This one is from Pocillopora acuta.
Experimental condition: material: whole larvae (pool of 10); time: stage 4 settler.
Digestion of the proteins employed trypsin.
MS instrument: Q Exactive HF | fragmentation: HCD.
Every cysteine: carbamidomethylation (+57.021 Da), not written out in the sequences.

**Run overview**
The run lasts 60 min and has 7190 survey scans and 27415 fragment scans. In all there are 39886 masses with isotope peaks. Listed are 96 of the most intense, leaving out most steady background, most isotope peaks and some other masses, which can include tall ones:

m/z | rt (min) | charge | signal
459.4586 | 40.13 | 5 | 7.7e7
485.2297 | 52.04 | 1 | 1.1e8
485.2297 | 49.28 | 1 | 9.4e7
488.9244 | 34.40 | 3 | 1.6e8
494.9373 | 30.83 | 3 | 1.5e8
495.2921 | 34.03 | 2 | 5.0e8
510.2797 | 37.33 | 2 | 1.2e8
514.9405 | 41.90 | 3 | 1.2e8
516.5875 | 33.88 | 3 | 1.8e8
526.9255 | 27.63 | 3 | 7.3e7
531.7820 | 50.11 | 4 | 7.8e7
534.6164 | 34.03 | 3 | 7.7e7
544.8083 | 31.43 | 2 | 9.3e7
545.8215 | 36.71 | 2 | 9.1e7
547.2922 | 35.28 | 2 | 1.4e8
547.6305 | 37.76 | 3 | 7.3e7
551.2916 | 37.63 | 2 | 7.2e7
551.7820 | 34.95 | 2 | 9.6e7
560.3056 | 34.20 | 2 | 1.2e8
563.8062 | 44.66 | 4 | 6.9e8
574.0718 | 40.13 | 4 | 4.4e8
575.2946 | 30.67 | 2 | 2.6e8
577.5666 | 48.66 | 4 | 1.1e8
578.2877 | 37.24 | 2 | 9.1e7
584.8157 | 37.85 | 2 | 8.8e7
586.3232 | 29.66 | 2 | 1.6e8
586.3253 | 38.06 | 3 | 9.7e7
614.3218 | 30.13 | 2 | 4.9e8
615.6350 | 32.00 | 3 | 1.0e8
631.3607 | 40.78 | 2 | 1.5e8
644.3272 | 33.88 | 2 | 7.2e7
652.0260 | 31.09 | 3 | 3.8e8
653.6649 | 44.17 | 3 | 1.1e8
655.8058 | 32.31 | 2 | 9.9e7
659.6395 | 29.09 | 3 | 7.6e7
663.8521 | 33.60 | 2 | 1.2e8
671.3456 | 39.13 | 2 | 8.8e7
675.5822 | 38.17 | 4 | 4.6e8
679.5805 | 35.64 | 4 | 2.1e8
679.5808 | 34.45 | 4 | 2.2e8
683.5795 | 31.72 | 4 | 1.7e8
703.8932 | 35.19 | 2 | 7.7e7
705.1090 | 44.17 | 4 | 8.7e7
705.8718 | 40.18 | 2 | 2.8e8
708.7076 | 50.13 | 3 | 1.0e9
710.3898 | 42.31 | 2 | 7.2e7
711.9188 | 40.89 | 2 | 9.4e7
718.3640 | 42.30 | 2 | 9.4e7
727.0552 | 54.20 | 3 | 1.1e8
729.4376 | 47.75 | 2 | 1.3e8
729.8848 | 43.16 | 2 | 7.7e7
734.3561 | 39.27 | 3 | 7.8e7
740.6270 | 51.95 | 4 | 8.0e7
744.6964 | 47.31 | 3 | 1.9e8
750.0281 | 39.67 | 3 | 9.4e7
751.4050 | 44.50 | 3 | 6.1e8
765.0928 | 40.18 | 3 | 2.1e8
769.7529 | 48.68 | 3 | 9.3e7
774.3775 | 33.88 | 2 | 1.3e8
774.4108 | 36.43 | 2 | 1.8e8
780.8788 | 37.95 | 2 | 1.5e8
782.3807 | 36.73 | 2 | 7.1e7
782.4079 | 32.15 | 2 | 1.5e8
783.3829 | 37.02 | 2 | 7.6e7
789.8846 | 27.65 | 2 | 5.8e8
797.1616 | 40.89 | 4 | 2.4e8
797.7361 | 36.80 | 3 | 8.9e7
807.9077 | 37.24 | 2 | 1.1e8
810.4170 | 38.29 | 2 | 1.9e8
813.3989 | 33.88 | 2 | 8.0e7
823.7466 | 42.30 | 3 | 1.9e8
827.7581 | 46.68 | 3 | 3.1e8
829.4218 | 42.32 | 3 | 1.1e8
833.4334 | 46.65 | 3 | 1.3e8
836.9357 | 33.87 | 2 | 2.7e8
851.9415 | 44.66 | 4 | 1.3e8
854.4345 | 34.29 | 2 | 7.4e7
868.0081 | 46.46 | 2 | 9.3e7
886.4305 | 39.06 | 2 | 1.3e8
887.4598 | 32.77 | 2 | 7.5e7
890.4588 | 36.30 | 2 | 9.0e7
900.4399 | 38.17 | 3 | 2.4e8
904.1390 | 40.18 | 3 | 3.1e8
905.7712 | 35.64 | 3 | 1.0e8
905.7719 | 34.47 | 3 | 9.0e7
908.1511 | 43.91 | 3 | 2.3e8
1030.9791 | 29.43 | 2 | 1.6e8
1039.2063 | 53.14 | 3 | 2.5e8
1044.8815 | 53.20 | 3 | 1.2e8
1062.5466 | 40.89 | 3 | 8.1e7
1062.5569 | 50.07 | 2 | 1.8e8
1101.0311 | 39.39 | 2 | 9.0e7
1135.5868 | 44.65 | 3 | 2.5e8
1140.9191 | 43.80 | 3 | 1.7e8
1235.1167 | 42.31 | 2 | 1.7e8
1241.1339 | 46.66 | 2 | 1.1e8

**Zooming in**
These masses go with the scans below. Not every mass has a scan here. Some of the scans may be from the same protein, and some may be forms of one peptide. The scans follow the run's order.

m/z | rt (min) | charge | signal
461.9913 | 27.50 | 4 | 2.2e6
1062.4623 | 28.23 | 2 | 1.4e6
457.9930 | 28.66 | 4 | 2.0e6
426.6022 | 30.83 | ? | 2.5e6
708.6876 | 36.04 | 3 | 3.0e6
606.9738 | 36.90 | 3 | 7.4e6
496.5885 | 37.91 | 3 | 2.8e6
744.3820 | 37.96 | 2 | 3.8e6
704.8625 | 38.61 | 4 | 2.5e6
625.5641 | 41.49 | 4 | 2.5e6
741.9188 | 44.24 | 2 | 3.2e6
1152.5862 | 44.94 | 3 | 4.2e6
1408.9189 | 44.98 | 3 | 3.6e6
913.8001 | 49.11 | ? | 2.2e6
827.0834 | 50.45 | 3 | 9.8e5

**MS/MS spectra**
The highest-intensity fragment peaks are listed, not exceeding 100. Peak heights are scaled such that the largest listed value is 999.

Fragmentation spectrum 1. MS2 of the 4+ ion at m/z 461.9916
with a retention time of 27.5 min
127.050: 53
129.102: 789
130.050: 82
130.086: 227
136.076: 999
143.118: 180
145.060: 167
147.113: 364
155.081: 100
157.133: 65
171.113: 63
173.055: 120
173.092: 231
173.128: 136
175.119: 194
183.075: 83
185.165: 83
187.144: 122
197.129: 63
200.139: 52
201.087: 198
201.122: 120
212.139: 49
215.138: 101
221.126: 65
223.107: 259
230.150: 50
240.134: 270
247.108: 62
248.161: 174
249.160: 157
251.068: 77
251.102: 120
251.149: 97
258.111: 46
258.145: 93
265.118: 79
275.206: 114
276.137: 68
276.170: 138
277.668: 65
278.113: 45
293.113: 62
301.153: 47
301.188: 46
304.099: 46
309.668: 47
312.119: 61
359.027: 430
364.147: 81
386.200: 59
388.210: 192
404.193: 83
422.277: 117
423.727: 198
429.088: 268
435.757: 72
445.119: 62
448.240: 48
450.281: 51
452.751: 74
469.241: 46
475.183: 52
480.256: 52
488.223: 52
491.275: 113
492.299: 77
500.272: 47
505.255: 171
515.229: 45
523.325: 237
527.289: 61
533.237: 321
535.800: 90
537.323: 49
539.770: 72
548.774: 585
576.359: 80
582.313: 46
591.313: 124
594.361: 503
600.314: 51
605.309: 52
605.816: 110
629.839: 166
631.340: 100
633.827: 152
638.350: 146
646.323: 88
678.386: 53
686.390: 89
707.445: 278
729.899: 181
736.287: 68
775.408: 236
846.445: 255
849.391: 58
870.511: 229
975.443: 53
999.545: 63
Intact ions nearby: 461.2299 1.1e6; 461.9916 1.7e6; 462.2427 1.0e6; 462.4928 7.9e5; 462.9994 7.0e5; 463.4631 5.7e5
Peak assignments:
ion	m/z
y1 +K	147.113
y2 +K	275.206
y3 +F	422.277
y4 +T	523.325
y5 +A	594.361
y6 +L	707.445
y7 +Y	870.511
y7^2+	435.757
y8 +E	999.545
y8^2+	500.272
y9^2+ +A	535.800
y10^2+ +E	600.314
b2 +M[Oxidation]K	276.137
b3 +Q	404.193
b4 +E	533.237
b5 +L	646.323
b8 +EAE	975.443
b8^2+	488.223
y1-18	129.102
y1-17	130.086
y5-18	576.359
y8-18^2+	491.275
y9-17^2+	527.289
y10-18^2+	591.313
b2-64	212.139
b4-64	469.241
b4-18	515.229
int AEY	364.147
int KQE	386.200
Imm-Y	136.076
Peptide call: M[Oxidation]KQELEAEYLATFKK (99%)

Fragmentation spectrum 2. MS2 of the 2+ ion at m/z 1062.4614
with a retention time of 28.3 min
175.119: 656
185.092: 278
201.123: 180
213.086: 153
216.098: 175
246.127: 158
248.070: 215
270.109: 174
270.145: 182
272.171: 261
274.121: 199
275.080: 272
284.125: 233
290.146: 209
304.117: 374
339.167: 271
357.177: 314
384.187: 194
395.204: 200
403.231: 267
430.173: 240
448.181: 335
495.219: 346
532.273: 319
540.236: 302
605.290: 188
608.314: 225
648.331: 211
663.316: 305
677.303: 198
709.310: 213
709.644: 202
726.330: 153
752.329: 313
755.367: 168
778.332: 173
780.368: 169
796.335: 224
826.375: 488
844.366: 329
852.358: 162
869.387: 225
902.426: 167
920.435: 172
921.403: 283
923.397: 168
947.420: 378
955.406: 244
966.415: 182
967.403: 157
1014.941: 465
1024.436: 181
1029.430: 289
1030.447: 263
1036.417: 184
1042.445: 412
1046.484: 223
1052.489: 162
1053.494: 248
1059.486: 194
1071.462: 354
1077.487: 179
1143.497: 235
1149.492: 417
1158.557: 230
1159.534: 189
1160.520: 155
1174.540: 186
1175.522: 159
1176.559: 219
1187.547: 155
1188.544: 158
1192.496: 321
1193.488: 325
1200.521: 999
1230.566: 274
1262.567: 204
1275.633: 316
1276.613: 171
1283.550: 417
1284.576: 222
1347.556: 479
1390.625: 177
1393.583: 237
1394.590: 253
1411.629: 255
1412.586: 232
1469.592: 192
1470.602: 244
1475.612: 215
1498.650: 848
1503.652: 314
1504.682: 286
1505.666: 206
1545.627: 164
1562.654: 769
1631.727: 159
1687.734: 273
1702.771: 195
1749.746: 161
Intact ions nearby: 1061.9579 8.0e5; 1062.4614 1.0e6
Peak assignments:
ion	m/z
y1 +R	175.119
y2 +D	290.146
y3 +I	403.231
y4 +E	532.273
y5 +M	663.316
y6 +Y	826.375
y8 +SE	1042.445
y9 +T	1143.497
y10 +G	1200.521
y11 +M[Oxidation]	1347.556
y12 +Q	1475.612
y13 +S	1562.654
b2 +IS	201.123
b4 +SC	448.181
b8	923.397
y8-18	1024.436
y11-64	1283.550
y13-64	1498.650
y13-17	1545.627
b3-18	270.145
b4-18	430.173
Peptide call: ISSCISQM[Oxidation]GTSEYMEIDR isolated at M+1 (99%)

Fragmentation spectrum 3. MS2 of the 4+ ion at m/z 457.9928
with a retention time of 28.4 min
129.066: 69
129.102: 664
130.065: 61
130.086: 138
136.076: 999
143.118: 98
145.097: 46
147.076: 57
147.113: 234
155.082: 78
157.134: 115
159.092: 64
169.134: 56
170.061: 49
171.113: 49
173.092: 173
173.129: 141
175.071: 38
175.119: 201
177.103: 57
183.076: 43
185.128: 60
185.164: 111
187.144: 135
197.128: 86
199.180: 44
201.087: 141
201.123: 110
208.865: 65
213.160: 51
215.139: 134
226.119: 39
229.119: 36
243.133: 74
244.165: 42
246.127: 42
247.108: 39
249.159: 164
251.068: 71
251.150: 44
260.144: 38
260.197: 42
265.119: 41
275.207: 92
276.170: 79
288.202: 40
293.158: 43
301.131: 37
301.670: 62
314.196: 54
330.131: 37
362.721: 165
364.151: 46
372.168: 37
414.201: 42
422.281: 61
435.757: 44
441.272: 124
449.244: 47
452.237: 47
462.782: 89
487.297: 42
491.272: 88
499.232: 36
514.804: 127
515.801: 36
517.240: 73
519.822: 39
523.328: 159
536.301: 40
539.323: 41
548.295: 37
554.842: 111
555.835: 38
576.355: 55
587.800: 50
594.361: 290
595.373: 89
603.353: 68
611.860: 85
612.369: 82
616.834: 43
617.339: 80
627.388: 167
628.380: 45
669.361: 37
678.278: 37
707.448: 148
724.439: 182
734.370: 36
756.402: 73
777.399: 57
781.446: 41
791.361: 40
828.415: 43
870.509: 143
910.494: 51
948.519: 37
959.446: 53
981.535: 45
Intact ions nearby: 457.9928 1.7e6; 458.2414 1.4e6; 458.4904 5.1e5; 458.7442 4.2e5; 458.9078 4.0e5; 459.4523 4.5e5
Relative to scan 1, the neutral mass is about 16.00 Da lighter. The peaks in common include that scan's y1, y2, y3, y4, y5, y6, y7 and y7^2+. Moved by the same mass: that scan's b2 to 260.144, b4 to 517.240, b8 to 959.446.
Peak assignments:
ion	m/z
y1 +K	147.113
y2 +K	275.207
y3 +F	422.281
y4 +T	523.328
y5 +A	594.361
y6 +L	707.448
y7 +Y	870.509
y7^2+	435.757
b2 +MK	260.144
b4 +QE	517.240
b8	959.446
y1-18	129.102
y1-17	130.086
y5-18	576.355
y8-18	981.535
y8-18^2+	491.272
b4-18	499.232
int EAE	330.131
int AEY	364.151
Imm-Y	136.076
Peptide call: MKQELEAEYLATFKK (99%)

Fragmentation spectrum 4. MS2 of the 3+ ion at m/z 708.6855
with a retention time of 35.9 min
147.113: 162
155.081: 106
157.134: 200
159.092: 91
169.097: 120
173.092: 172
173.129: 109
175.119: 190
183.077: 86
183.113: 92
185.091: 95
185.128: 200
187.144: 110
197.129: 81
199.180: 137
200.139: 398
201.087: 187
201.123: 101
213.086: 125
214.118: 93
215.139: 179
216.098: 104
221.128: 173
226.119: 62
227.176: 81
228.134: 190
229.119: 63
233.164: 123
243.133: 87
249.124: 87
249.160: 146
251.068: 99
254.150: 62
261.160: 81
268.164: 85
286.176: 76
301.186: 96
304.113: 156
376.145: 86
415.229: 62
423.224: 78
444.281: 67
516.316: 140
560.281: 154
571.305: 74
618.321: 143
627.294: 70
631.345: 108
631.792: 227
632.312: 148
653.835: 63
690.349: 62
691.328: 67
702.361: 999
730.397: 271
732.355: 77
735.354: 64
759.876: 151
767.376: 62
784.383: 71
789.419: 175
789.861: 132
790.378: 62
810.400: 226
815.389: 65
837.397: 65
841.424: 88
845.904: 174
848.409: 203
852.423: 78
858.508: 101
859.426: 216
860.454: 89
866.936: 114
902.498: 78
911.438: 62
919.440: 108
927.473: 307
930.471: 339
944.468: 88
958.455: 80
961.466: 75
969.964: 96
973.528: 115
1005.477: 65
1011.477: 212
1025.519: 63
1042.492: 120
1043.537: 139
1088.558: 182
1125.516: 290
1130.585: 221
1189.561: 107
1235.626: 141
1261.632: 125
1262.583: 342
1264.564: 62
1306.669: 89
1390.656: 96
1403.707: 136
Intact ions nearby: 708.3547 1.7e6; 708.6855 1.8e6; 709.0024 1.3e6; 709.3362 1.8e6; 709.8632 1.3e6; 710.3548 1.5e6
Peak assignments:
ion	m/z
y1 +R	175.119
y7	848.409
y8 +Y	1011.477
y9 +N	1125.516
y10 +H	1262.583
y10^2+	631.792
y14^2+	845.904
y15^2+ +F	919.440
y16^2+ +T	969.964
y17^2+ +A	1005.477
b2 +LA	185.128
b3 +T	286.176
y14-17^2+	837.397
b3-18	268.164
a2	157.134
Peptide call: LATFIDTVHNYSETLNER isolated at M+1 (99%)

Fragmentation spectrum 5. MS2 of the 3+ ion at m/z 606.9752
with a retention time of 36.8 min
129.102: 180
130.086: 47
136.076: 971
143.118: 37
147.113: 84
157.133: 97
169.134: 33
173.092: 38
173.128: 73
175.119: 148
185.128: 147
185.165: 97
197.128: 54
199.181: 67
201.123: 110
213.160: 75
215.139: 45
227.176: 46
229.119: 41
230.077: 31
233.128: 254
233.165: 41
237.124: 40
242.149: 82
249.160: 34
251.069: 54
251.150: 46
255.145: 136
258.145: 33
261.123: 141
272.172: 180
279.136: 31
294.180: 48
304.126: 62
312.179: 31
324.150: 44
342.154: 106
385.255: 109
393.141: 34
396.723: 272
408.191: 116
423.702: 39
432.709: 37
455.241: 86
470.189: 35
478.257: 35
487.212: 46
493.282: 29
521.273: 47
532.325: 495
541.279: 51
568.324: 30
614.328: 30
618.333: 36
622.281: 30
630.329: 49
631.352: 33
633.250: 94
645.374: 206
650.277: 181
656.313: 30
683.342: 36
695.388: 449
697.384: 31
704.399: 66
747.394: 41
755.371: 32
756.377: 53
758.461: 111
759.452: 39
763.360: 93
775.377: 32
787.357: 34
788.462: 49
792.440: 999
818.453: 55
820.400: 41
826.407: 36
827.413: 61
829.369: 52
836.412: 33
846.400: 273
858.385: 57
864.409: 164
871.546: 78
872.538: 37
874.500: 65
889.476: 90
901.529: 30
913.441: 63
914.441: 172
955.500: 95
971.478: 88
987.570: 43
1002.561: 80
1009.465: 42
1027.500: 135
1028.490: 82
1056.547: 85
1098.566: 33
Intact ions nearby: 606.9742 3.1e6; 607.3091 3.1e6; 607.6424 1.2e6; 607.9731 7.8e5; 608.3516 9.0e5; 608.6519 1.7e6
Peak assignments:
ion	m/z
y1 +R	175.119
y2 +P	272.172
y3 +I	385.255
y4 +F	532.325
y5 +Y	695.388
y6 +P	792.440
y6^2+	396.723
y7 +Y	955.500
y7^2+	478.257
y8 +T	1056.547
b2 +KE	258.145
b4 +DN	487.212
b5 +Y	650.277
b6 +L	763.360
b7 +T	864.409
b7^2+	432.709
y2-17	255.145
b4-17	470.189
b5-17	633.250
b7-18	846.400
b7-18^2+	423.702
b8-18	1009.465
a5	622.281
a7	836.412
int LT-18	197.128
int LT	215.139
int DN	230.077
int YP-28	233.128
int YP	261.123
int DNY	393.141
int PYF	408.191
int PYFI	521.273
Imm-Y	136.076
Peptide call: KEDNYLTYPYFIPR (75%); something else (25%)

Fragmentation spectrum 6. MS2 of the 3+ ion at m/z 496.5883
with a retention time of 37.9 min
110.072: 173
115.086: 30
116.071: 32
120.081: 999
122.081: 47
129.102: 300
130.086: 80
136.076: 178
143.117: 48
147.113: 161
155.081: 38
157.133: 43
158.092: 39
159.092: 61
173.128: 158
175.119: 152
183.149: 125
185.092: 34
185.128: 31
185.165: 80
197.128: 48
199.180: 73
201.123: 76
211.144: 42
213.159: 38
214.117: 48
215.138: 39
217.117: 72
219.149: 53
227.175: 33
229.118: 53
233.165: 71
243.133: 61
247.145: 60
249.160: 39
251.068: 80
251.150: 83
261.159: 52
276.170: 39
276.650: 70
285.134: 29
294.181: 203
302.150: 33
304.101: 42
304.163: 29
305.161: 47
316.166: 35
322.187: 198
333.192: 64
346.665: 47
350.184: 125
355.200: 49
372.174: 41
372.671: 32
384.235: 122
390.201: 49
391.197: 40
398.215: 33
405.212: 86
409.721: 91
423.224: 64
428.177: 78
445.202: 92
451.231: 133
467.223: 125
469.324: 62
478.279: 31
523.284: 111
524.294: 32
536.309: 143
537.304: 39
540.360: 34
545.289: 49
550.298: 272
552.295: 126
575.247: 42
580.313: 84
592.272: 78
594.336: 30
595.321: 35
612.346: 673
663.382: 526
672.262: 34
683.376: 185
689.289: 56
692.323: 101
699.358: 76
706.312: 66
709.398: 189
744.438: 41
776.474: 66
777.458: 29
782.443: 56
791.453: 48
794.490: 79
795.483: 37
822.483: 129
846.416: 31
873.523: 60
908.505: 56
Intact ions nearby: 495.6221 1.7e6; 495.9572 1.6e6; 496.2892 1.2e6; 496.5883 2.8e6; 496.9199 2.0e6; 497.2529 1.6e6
Peak assignments:
ion	m/z
y1 +K	147.113
y2 +F	294.181
y3 +E	423.224
y4 +L	536.309
y5 +F	683.376
y6 +V	782.443
b4	445.202
b5 +F	592.272
b6 +N	706.312
y1-18	129.102
y1-17	130.086
y2-18	276.170
y3-18	405.212
b4-17	428.177
b5-17	575.247
b6-17	689.289
int FLE	390.201
Imm-F	120.081
Peptide call: KDSNFNVFLEFK (99%)
Probable second peptide in the scan: RVGAIDPILVEFR, charge 3, m/z 495.62; its peaks: y1 175.119, y2 322.187, b4 384.235, y3 451.231, y4 550.298, b6 612.346, y5 663.382, b7 709.398, b8 822.483, y7 873.523

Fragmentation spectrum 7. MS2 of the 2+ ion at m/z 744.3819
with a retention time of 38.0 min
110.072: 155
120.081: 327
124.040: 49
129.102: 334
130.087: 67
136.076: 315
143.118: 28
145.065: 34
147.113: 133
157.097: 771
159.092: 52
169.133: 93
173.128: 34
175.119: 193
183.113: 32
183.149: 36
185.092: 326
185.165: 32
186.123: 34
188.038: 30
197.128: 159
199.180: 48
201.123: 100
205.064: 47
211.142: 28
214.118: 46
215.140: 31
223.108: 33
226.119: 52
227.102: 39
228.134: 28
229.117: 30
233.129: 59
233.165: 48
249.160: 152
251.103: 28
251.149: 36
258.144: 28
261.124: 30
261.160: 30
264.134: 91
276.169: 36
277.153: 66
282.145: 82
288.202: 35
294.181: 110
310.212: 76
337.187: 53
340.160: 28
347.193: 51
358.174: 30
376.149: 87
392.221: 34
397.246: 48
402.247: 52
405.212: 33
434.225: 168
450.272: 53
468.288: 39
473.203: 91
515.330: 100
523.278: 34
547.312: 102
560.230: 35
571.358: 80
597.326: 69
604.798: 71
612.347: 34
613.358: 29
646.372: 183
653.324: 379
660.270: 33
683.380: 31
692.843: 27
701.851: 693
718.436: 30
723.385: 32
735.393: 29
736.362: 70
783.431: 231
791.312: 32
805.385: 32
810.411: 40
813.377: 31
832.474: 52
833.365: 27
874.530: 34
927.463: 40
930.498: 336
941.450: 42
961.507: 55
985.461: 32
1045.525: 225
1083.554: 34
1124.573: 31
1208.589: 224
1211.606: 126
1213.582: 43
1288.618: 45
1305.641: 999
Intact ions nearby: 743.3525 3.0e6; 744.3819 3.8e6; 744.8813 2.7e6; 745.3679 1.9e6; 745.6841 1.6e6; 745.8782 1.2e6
Same neutral mass as scan 6, at another charge and at about the same time. The peaks in common include scan 6's y1, y2 and y5.
Peak assignments:
ion	m/z
y1 +K	147.113
y2 +F	294.181
y5 +FLE	683.380
b7	805.385
y1-18	129.102
y1-17	130.087
y2-18	276.169
y2-17	277.153
y3-18	405.212
b2-18	226.119
b2-17	227.102
Imm-F	120.081
Peptide call: KDSNFNVFLEFK (90%)

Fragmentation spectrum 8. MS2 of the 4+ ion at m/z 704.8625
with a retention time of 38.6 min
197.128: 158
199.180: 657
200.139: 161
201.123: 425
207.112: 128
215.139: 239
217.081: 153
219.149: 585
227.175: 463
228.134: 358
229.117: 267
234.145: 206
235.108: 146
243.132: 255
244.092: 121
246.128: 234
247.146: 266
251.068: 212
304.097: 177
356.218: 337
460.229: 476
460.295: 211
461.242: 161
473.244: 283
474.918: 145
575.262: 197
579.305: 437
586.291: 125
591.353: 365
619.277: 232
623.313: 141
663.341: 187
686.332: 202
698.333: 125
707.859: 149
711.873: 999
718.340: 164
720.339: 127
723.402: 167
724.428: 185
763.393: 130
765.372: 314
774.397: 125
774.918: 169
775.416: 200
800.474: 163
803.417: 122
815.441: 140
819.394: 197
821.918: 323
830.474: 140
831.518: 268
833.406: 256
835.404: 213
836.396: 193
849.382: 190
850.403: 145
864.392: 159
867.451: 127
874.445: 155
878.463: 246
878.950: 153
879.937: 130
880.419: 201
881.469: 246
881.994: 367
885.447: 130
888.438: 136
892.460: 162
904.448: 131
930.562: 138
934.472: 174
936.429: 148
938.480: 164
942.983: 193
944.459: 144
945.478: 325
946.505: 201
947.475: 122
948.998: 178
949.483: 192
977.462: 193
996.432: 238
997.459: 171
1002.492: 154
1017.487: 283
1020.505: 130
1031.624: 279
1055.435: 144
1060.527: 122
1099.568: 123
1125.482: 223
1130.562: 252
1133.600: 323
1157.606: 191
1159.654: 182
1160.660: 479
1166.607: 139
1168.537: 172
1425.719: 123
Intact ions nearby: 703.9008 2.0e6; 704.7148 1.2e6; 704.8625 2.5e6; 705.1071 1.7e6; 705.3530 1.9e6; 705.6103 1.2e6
Peak assignments:
ion	m/z
y5	623.313
y7 +PD	835.404
y9 +PK	1060.527
y10 +P	1157.606
y10^2+	579.305
y12^2+ +PA	663.341
y13^2+ +P	711.873
y13^3+	474.918
b9	1055.435
b10 +I	1168.537
y6-18	720.339
y8-18	945.478
y8-18^2+	473.244
Peptide call: YVENEEYAGIIIPPAPPKPDFDVSR (55%); something else (45%)

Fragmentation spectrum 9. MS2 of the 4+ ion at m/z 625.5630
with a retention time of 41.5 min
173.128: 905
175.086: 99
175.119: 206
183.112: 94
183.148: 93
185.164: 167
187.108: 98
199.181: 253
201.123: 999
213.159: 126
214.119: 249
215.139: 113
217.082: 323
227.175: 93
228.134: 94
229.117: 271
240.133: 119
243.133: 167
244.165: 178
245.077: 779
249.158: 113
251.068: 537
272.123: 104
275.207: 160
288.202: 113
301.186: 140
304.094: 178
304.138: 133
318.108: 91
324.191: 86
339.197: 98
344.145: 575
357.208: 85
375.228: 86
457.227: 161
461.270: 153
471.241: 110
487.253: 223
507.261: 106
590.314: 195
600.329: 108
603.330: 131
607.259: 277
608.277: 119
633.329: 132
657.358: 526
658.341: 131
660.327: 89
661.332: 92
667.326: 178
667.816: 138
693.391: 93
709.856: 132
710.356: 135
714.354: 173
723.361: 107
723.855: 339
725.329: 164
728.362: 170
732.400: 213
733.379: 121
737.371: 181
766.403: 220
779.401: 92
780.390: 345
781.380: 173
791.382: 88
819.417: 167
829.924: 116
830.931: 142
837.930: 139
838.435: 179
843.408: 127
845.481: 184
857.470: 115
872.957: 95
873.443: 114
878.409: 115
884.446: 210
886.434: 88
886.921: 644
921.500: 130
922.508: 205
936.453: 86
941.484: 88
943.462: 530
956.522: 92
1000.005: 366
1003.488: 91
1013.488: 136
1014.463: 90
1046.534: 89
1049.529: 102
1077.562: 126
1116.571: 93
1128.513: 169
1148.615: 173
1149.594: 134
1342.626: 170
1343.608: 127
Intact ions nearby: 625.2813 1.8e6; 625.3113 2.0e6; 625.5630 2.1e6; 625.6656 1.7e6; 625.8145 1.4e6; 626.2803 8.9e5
Peak assignments:
ion	m/z
y2 +KK	275.207
y4 +GE	461.270
y5 +E	590.314
y6 +F	737.371
y7 +F	884.446
y8 +E	1013.488
y9 +D	1128.513
y11 +DV	1342.626
y14^2+ +SQK	843.408
y15^2+ +S	886.921
y16^2+ +L	943.462
y17^2+ +L	1000.005
y18^2+ +V	1049.529
y20^3+ +DE	781.380
b3 +GVD	272.123
y13-17^2+	791.382
y15-17^2+	878.409
Peptide call: GVDEVLLSSQKDVDEFFEGEKK isolated at M+1 (99%)

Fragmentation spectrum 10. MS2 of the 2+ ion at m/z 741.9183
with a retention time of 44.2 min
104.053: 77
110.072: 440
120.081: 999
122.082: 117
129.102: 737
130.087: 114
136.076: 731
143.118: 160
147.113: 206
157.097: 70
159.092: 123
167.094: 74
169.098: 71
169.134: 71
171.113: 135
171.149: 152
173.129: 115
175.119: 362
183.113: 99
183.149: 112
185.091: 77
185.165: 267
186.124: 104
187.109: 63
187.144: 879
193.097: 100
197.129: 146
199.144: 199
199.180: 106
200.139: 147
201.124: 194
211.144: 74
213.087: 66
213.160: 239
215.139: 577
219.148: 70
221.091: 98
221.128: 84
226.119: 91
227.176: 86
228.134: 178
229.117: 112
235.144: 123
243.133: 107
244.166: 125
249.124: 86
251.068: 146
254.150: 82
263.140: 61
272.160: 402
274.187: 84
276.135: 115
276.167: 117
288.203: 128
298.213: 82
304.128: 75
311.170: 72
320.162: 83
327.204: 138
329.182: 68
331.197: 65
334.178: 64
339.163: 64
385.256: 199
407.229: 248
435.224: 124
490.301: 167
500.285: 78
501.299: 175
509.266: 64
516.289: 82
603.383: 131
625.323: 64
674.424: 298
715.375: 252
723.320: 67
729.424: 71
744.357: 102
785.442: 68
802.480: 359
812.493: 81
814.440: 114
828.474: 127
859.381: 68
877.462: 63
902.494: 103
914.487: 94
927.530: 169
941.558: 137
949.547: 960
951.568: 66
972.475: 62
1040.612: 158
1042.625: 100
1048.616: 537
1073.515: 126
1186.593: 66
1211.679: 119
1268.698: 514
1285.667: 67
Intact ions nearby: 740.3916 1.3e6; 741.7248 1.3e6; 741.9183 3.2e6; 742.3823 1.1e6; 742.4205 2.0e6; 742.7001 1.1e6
Peak assignments:
ion	m/z
y1 +R	175.119
y2 +T	276.167
y4 +TL	490.301
y5 +I	603.383
y6 +A	674.424
y7 +Q	802.480
y8 +F	949.547
y9 +V	1048.616
y10 +Y	1211.679
y11 +G	1268.698
b2 +TL	215.139
b3 +G	272.160
b4 +Y	435.224
b2-18	197.129
b3-18	254.150
a2	187.144
a3	244.166
a4	407.229
int LG-28	143.118
int LG	171.113
int GY-28	193.097
int GY	221.091
int YV-28	235.144
int YV	263.140
int FQ	276.135
int GYV	320.162
int LGY	334.178
Imm-F	120.081
Imm-Y	136.076
Peptide call: TLGYVFQAITLTR (99%)

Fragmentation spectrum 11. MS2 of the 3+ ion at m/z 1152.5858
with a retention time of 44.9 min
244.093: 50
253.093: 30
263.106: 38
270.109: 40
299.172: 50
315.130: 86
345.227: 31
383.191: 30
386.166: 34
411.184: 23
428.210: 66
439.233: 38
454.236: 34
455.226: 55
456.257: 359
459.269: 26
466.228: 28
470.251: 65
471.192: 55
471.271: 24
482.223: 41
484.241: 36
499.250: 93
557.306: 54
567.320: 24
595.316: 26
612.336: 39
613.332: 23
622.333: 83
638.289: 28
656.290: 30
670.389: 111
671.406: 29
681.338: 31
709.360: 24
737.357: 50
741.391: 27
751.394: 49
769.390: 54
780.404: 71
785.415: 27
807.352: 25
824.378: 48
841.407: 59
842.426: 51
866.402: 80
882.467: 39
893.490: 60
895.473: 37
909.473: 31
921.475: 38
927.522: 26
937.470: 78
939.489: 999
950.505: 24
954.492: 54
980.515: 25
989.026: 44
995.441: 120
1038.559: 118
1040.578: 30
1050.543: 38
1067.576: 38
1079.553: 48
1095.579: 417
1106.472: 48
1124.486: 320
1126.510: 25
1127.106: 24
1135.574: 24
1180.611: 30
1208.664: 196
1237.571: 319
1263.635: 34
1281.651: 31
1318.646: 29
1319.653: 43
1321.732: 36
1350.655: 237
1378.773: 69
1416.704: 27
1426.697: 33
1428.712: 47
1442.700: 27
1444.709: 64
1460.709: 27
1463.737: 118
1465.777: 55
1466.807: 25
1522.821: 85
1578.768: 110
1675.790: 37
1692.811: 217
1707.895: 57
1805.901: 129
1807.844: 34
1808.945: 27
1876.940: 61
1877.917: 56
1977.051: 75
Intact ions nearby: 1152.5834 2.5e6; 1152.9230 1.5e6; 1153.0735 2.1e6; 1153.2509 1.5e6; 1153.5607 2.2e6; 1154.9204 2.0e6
Peak assignments: none made
Peptide call: unknown
Part of the spectrum fits: AINEALNDLLIEEEDYNGLR, charge 2, m/z 1152.58; its peaks: b3 299.172, y3 345.227, y4 459.269, b5 499.250, b6 612.336, y5 622.333, y6 737.357, b8 841.407, y7 866.402, b9 954.492, y8 995.441, b10 1067.576, y9 1124.486, y10 1237.571, y11 1350.655, y12 1463.737, y13 1578.768, y14 1692.811, y15 1805.901, y16 1876.940

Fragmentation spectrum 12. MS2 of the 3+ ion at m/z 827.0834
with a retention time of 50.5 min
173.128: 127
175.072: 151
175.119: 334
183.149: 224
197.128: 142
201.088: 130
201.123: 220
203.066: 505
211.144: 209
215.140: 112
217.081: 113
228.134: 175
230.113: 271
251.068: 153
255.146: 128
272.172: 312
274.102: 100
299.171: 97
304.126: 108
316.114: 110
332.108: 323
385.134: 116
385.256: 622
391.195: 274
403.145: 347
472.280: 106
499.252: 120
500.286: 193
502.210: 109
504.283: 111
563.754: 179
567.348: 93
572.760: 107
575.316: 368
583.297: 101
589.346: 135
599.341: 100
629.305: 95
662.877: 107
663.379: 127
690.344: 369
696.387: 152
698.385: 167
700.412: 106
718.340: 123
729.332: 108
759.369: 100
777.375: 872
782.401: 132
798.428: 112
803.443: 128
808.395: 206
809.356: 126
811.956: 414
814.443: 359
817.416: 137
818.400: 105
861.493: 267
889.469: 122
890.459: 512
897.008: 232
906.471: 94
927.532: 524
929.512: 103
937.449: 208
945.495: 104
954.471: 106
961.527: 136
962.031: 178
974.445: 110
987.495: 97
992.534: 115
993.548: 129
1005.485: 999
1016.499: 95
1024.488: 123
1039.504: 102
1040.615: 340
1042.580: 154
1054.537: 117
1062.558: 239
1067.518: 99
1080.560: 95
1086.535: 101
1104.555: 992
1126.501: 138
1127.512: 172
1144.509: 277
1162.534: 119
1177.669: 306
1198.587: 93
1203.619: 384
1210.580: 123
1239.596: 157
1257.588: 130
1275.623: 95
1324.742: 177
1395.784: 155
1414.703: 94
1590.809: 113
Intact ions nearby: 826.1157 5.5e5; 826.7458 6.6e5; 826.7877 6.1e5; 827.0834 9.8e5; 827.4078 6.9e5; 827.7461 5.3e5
Peak assignments:
ion	m/z
y1 +R	175.119
y3 +SE	391.195
y4 +L	504.283
y5 +A	575.316
y6 +D	690.344
y7 +S	777.375
y8 +I	890.459
y9 +D	1005.485
y10 +V	1104.555
y11 +V	1203.619
b2 +TQ	230.113
b9	974.445
b11 +TS	1162.534
y7-18	759.369
y10-18	1086.535
b11-18	1144.509
b12-18	1257.588
int SDA	274.102
Peptide call: TQSVDLNTDTSLVVDISDALSER isolated at M+1 (99%)

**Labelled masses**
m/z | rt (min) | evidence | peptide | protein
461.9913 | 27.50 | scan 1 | M[Oxidation]KQELEAEYLATFKK | Sorting nexin (A0AAU9WW51)
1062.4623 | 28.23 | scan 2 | ISSCISQM[Oxidation]GTSEYMEIDR isolated at M+1 | Sorting nexin (A0AAU9WW51)
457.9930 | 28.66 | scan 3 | MKQELEAEYLATFKK | Sorting nexin (A0AAU9WW51)
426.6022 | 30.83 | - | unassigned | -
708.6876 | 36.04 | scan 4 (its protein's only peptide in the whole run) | LATFIDTVHNYSETLNER isolated at M+1 | Uroporphyrinogen decarboxylase (A0A3M6TJD6) (rests on one peptide)
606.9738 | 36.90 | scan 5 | KEDNYLTYPYFIPR (uncertain) | -
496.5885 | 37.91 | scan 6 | KDSNFNVFLEFK | Sorting nexin (A0AAU9WW51)
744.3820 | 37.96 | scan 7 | KDSNFNVFLEFK | Sorting nexin (A0AAU9WW51)
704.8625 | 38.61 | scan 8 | YVENEEYAGIIIPPAPPKPDFDVSR (uncertain) | Sorting nexin (A0AAU9WW51), if the peptide is right
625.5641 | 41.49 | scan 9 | GVDEVLLSSQKDVDEFFEGEKK isolated at M+1 | Sorting nexin (A0AAU9WW51)
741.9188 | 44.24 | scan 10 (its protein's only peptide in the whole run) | TLGYVFQAITLTR | Uroporphyrinogen decarboxylase (A0A3M6TJD6) (rests on one peptide)
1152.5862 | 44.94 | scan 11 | unassigned | -
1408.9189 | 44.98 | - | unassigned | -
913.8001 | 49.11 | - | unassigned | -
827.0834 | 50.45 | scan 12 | TQSVDLNTDTSLVVDISDALSER isolated at M+1 | Sorting nexin (A0AAU9WW51)

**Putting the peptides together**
- Scans 1, 2, 3, 6, 7, 9 and 12: 5 peptides of Sorting nexin (PMEA_00013093, A0AAU9WW51, Pocillopora meandrina). These scans cover residues 18-40, 122-136, 156-167, 191-212 and 245-262 of its 402 residues. Scan 8 may belong here too.
- Scans 4 and 10: 2 peptides of Uroporphyrinogen decarboxylase (pdam_00012249, A0A3M6TJD6, Pocillopora damicornis). These scans cover residues 131-143 and 304-321 of its 326 residues.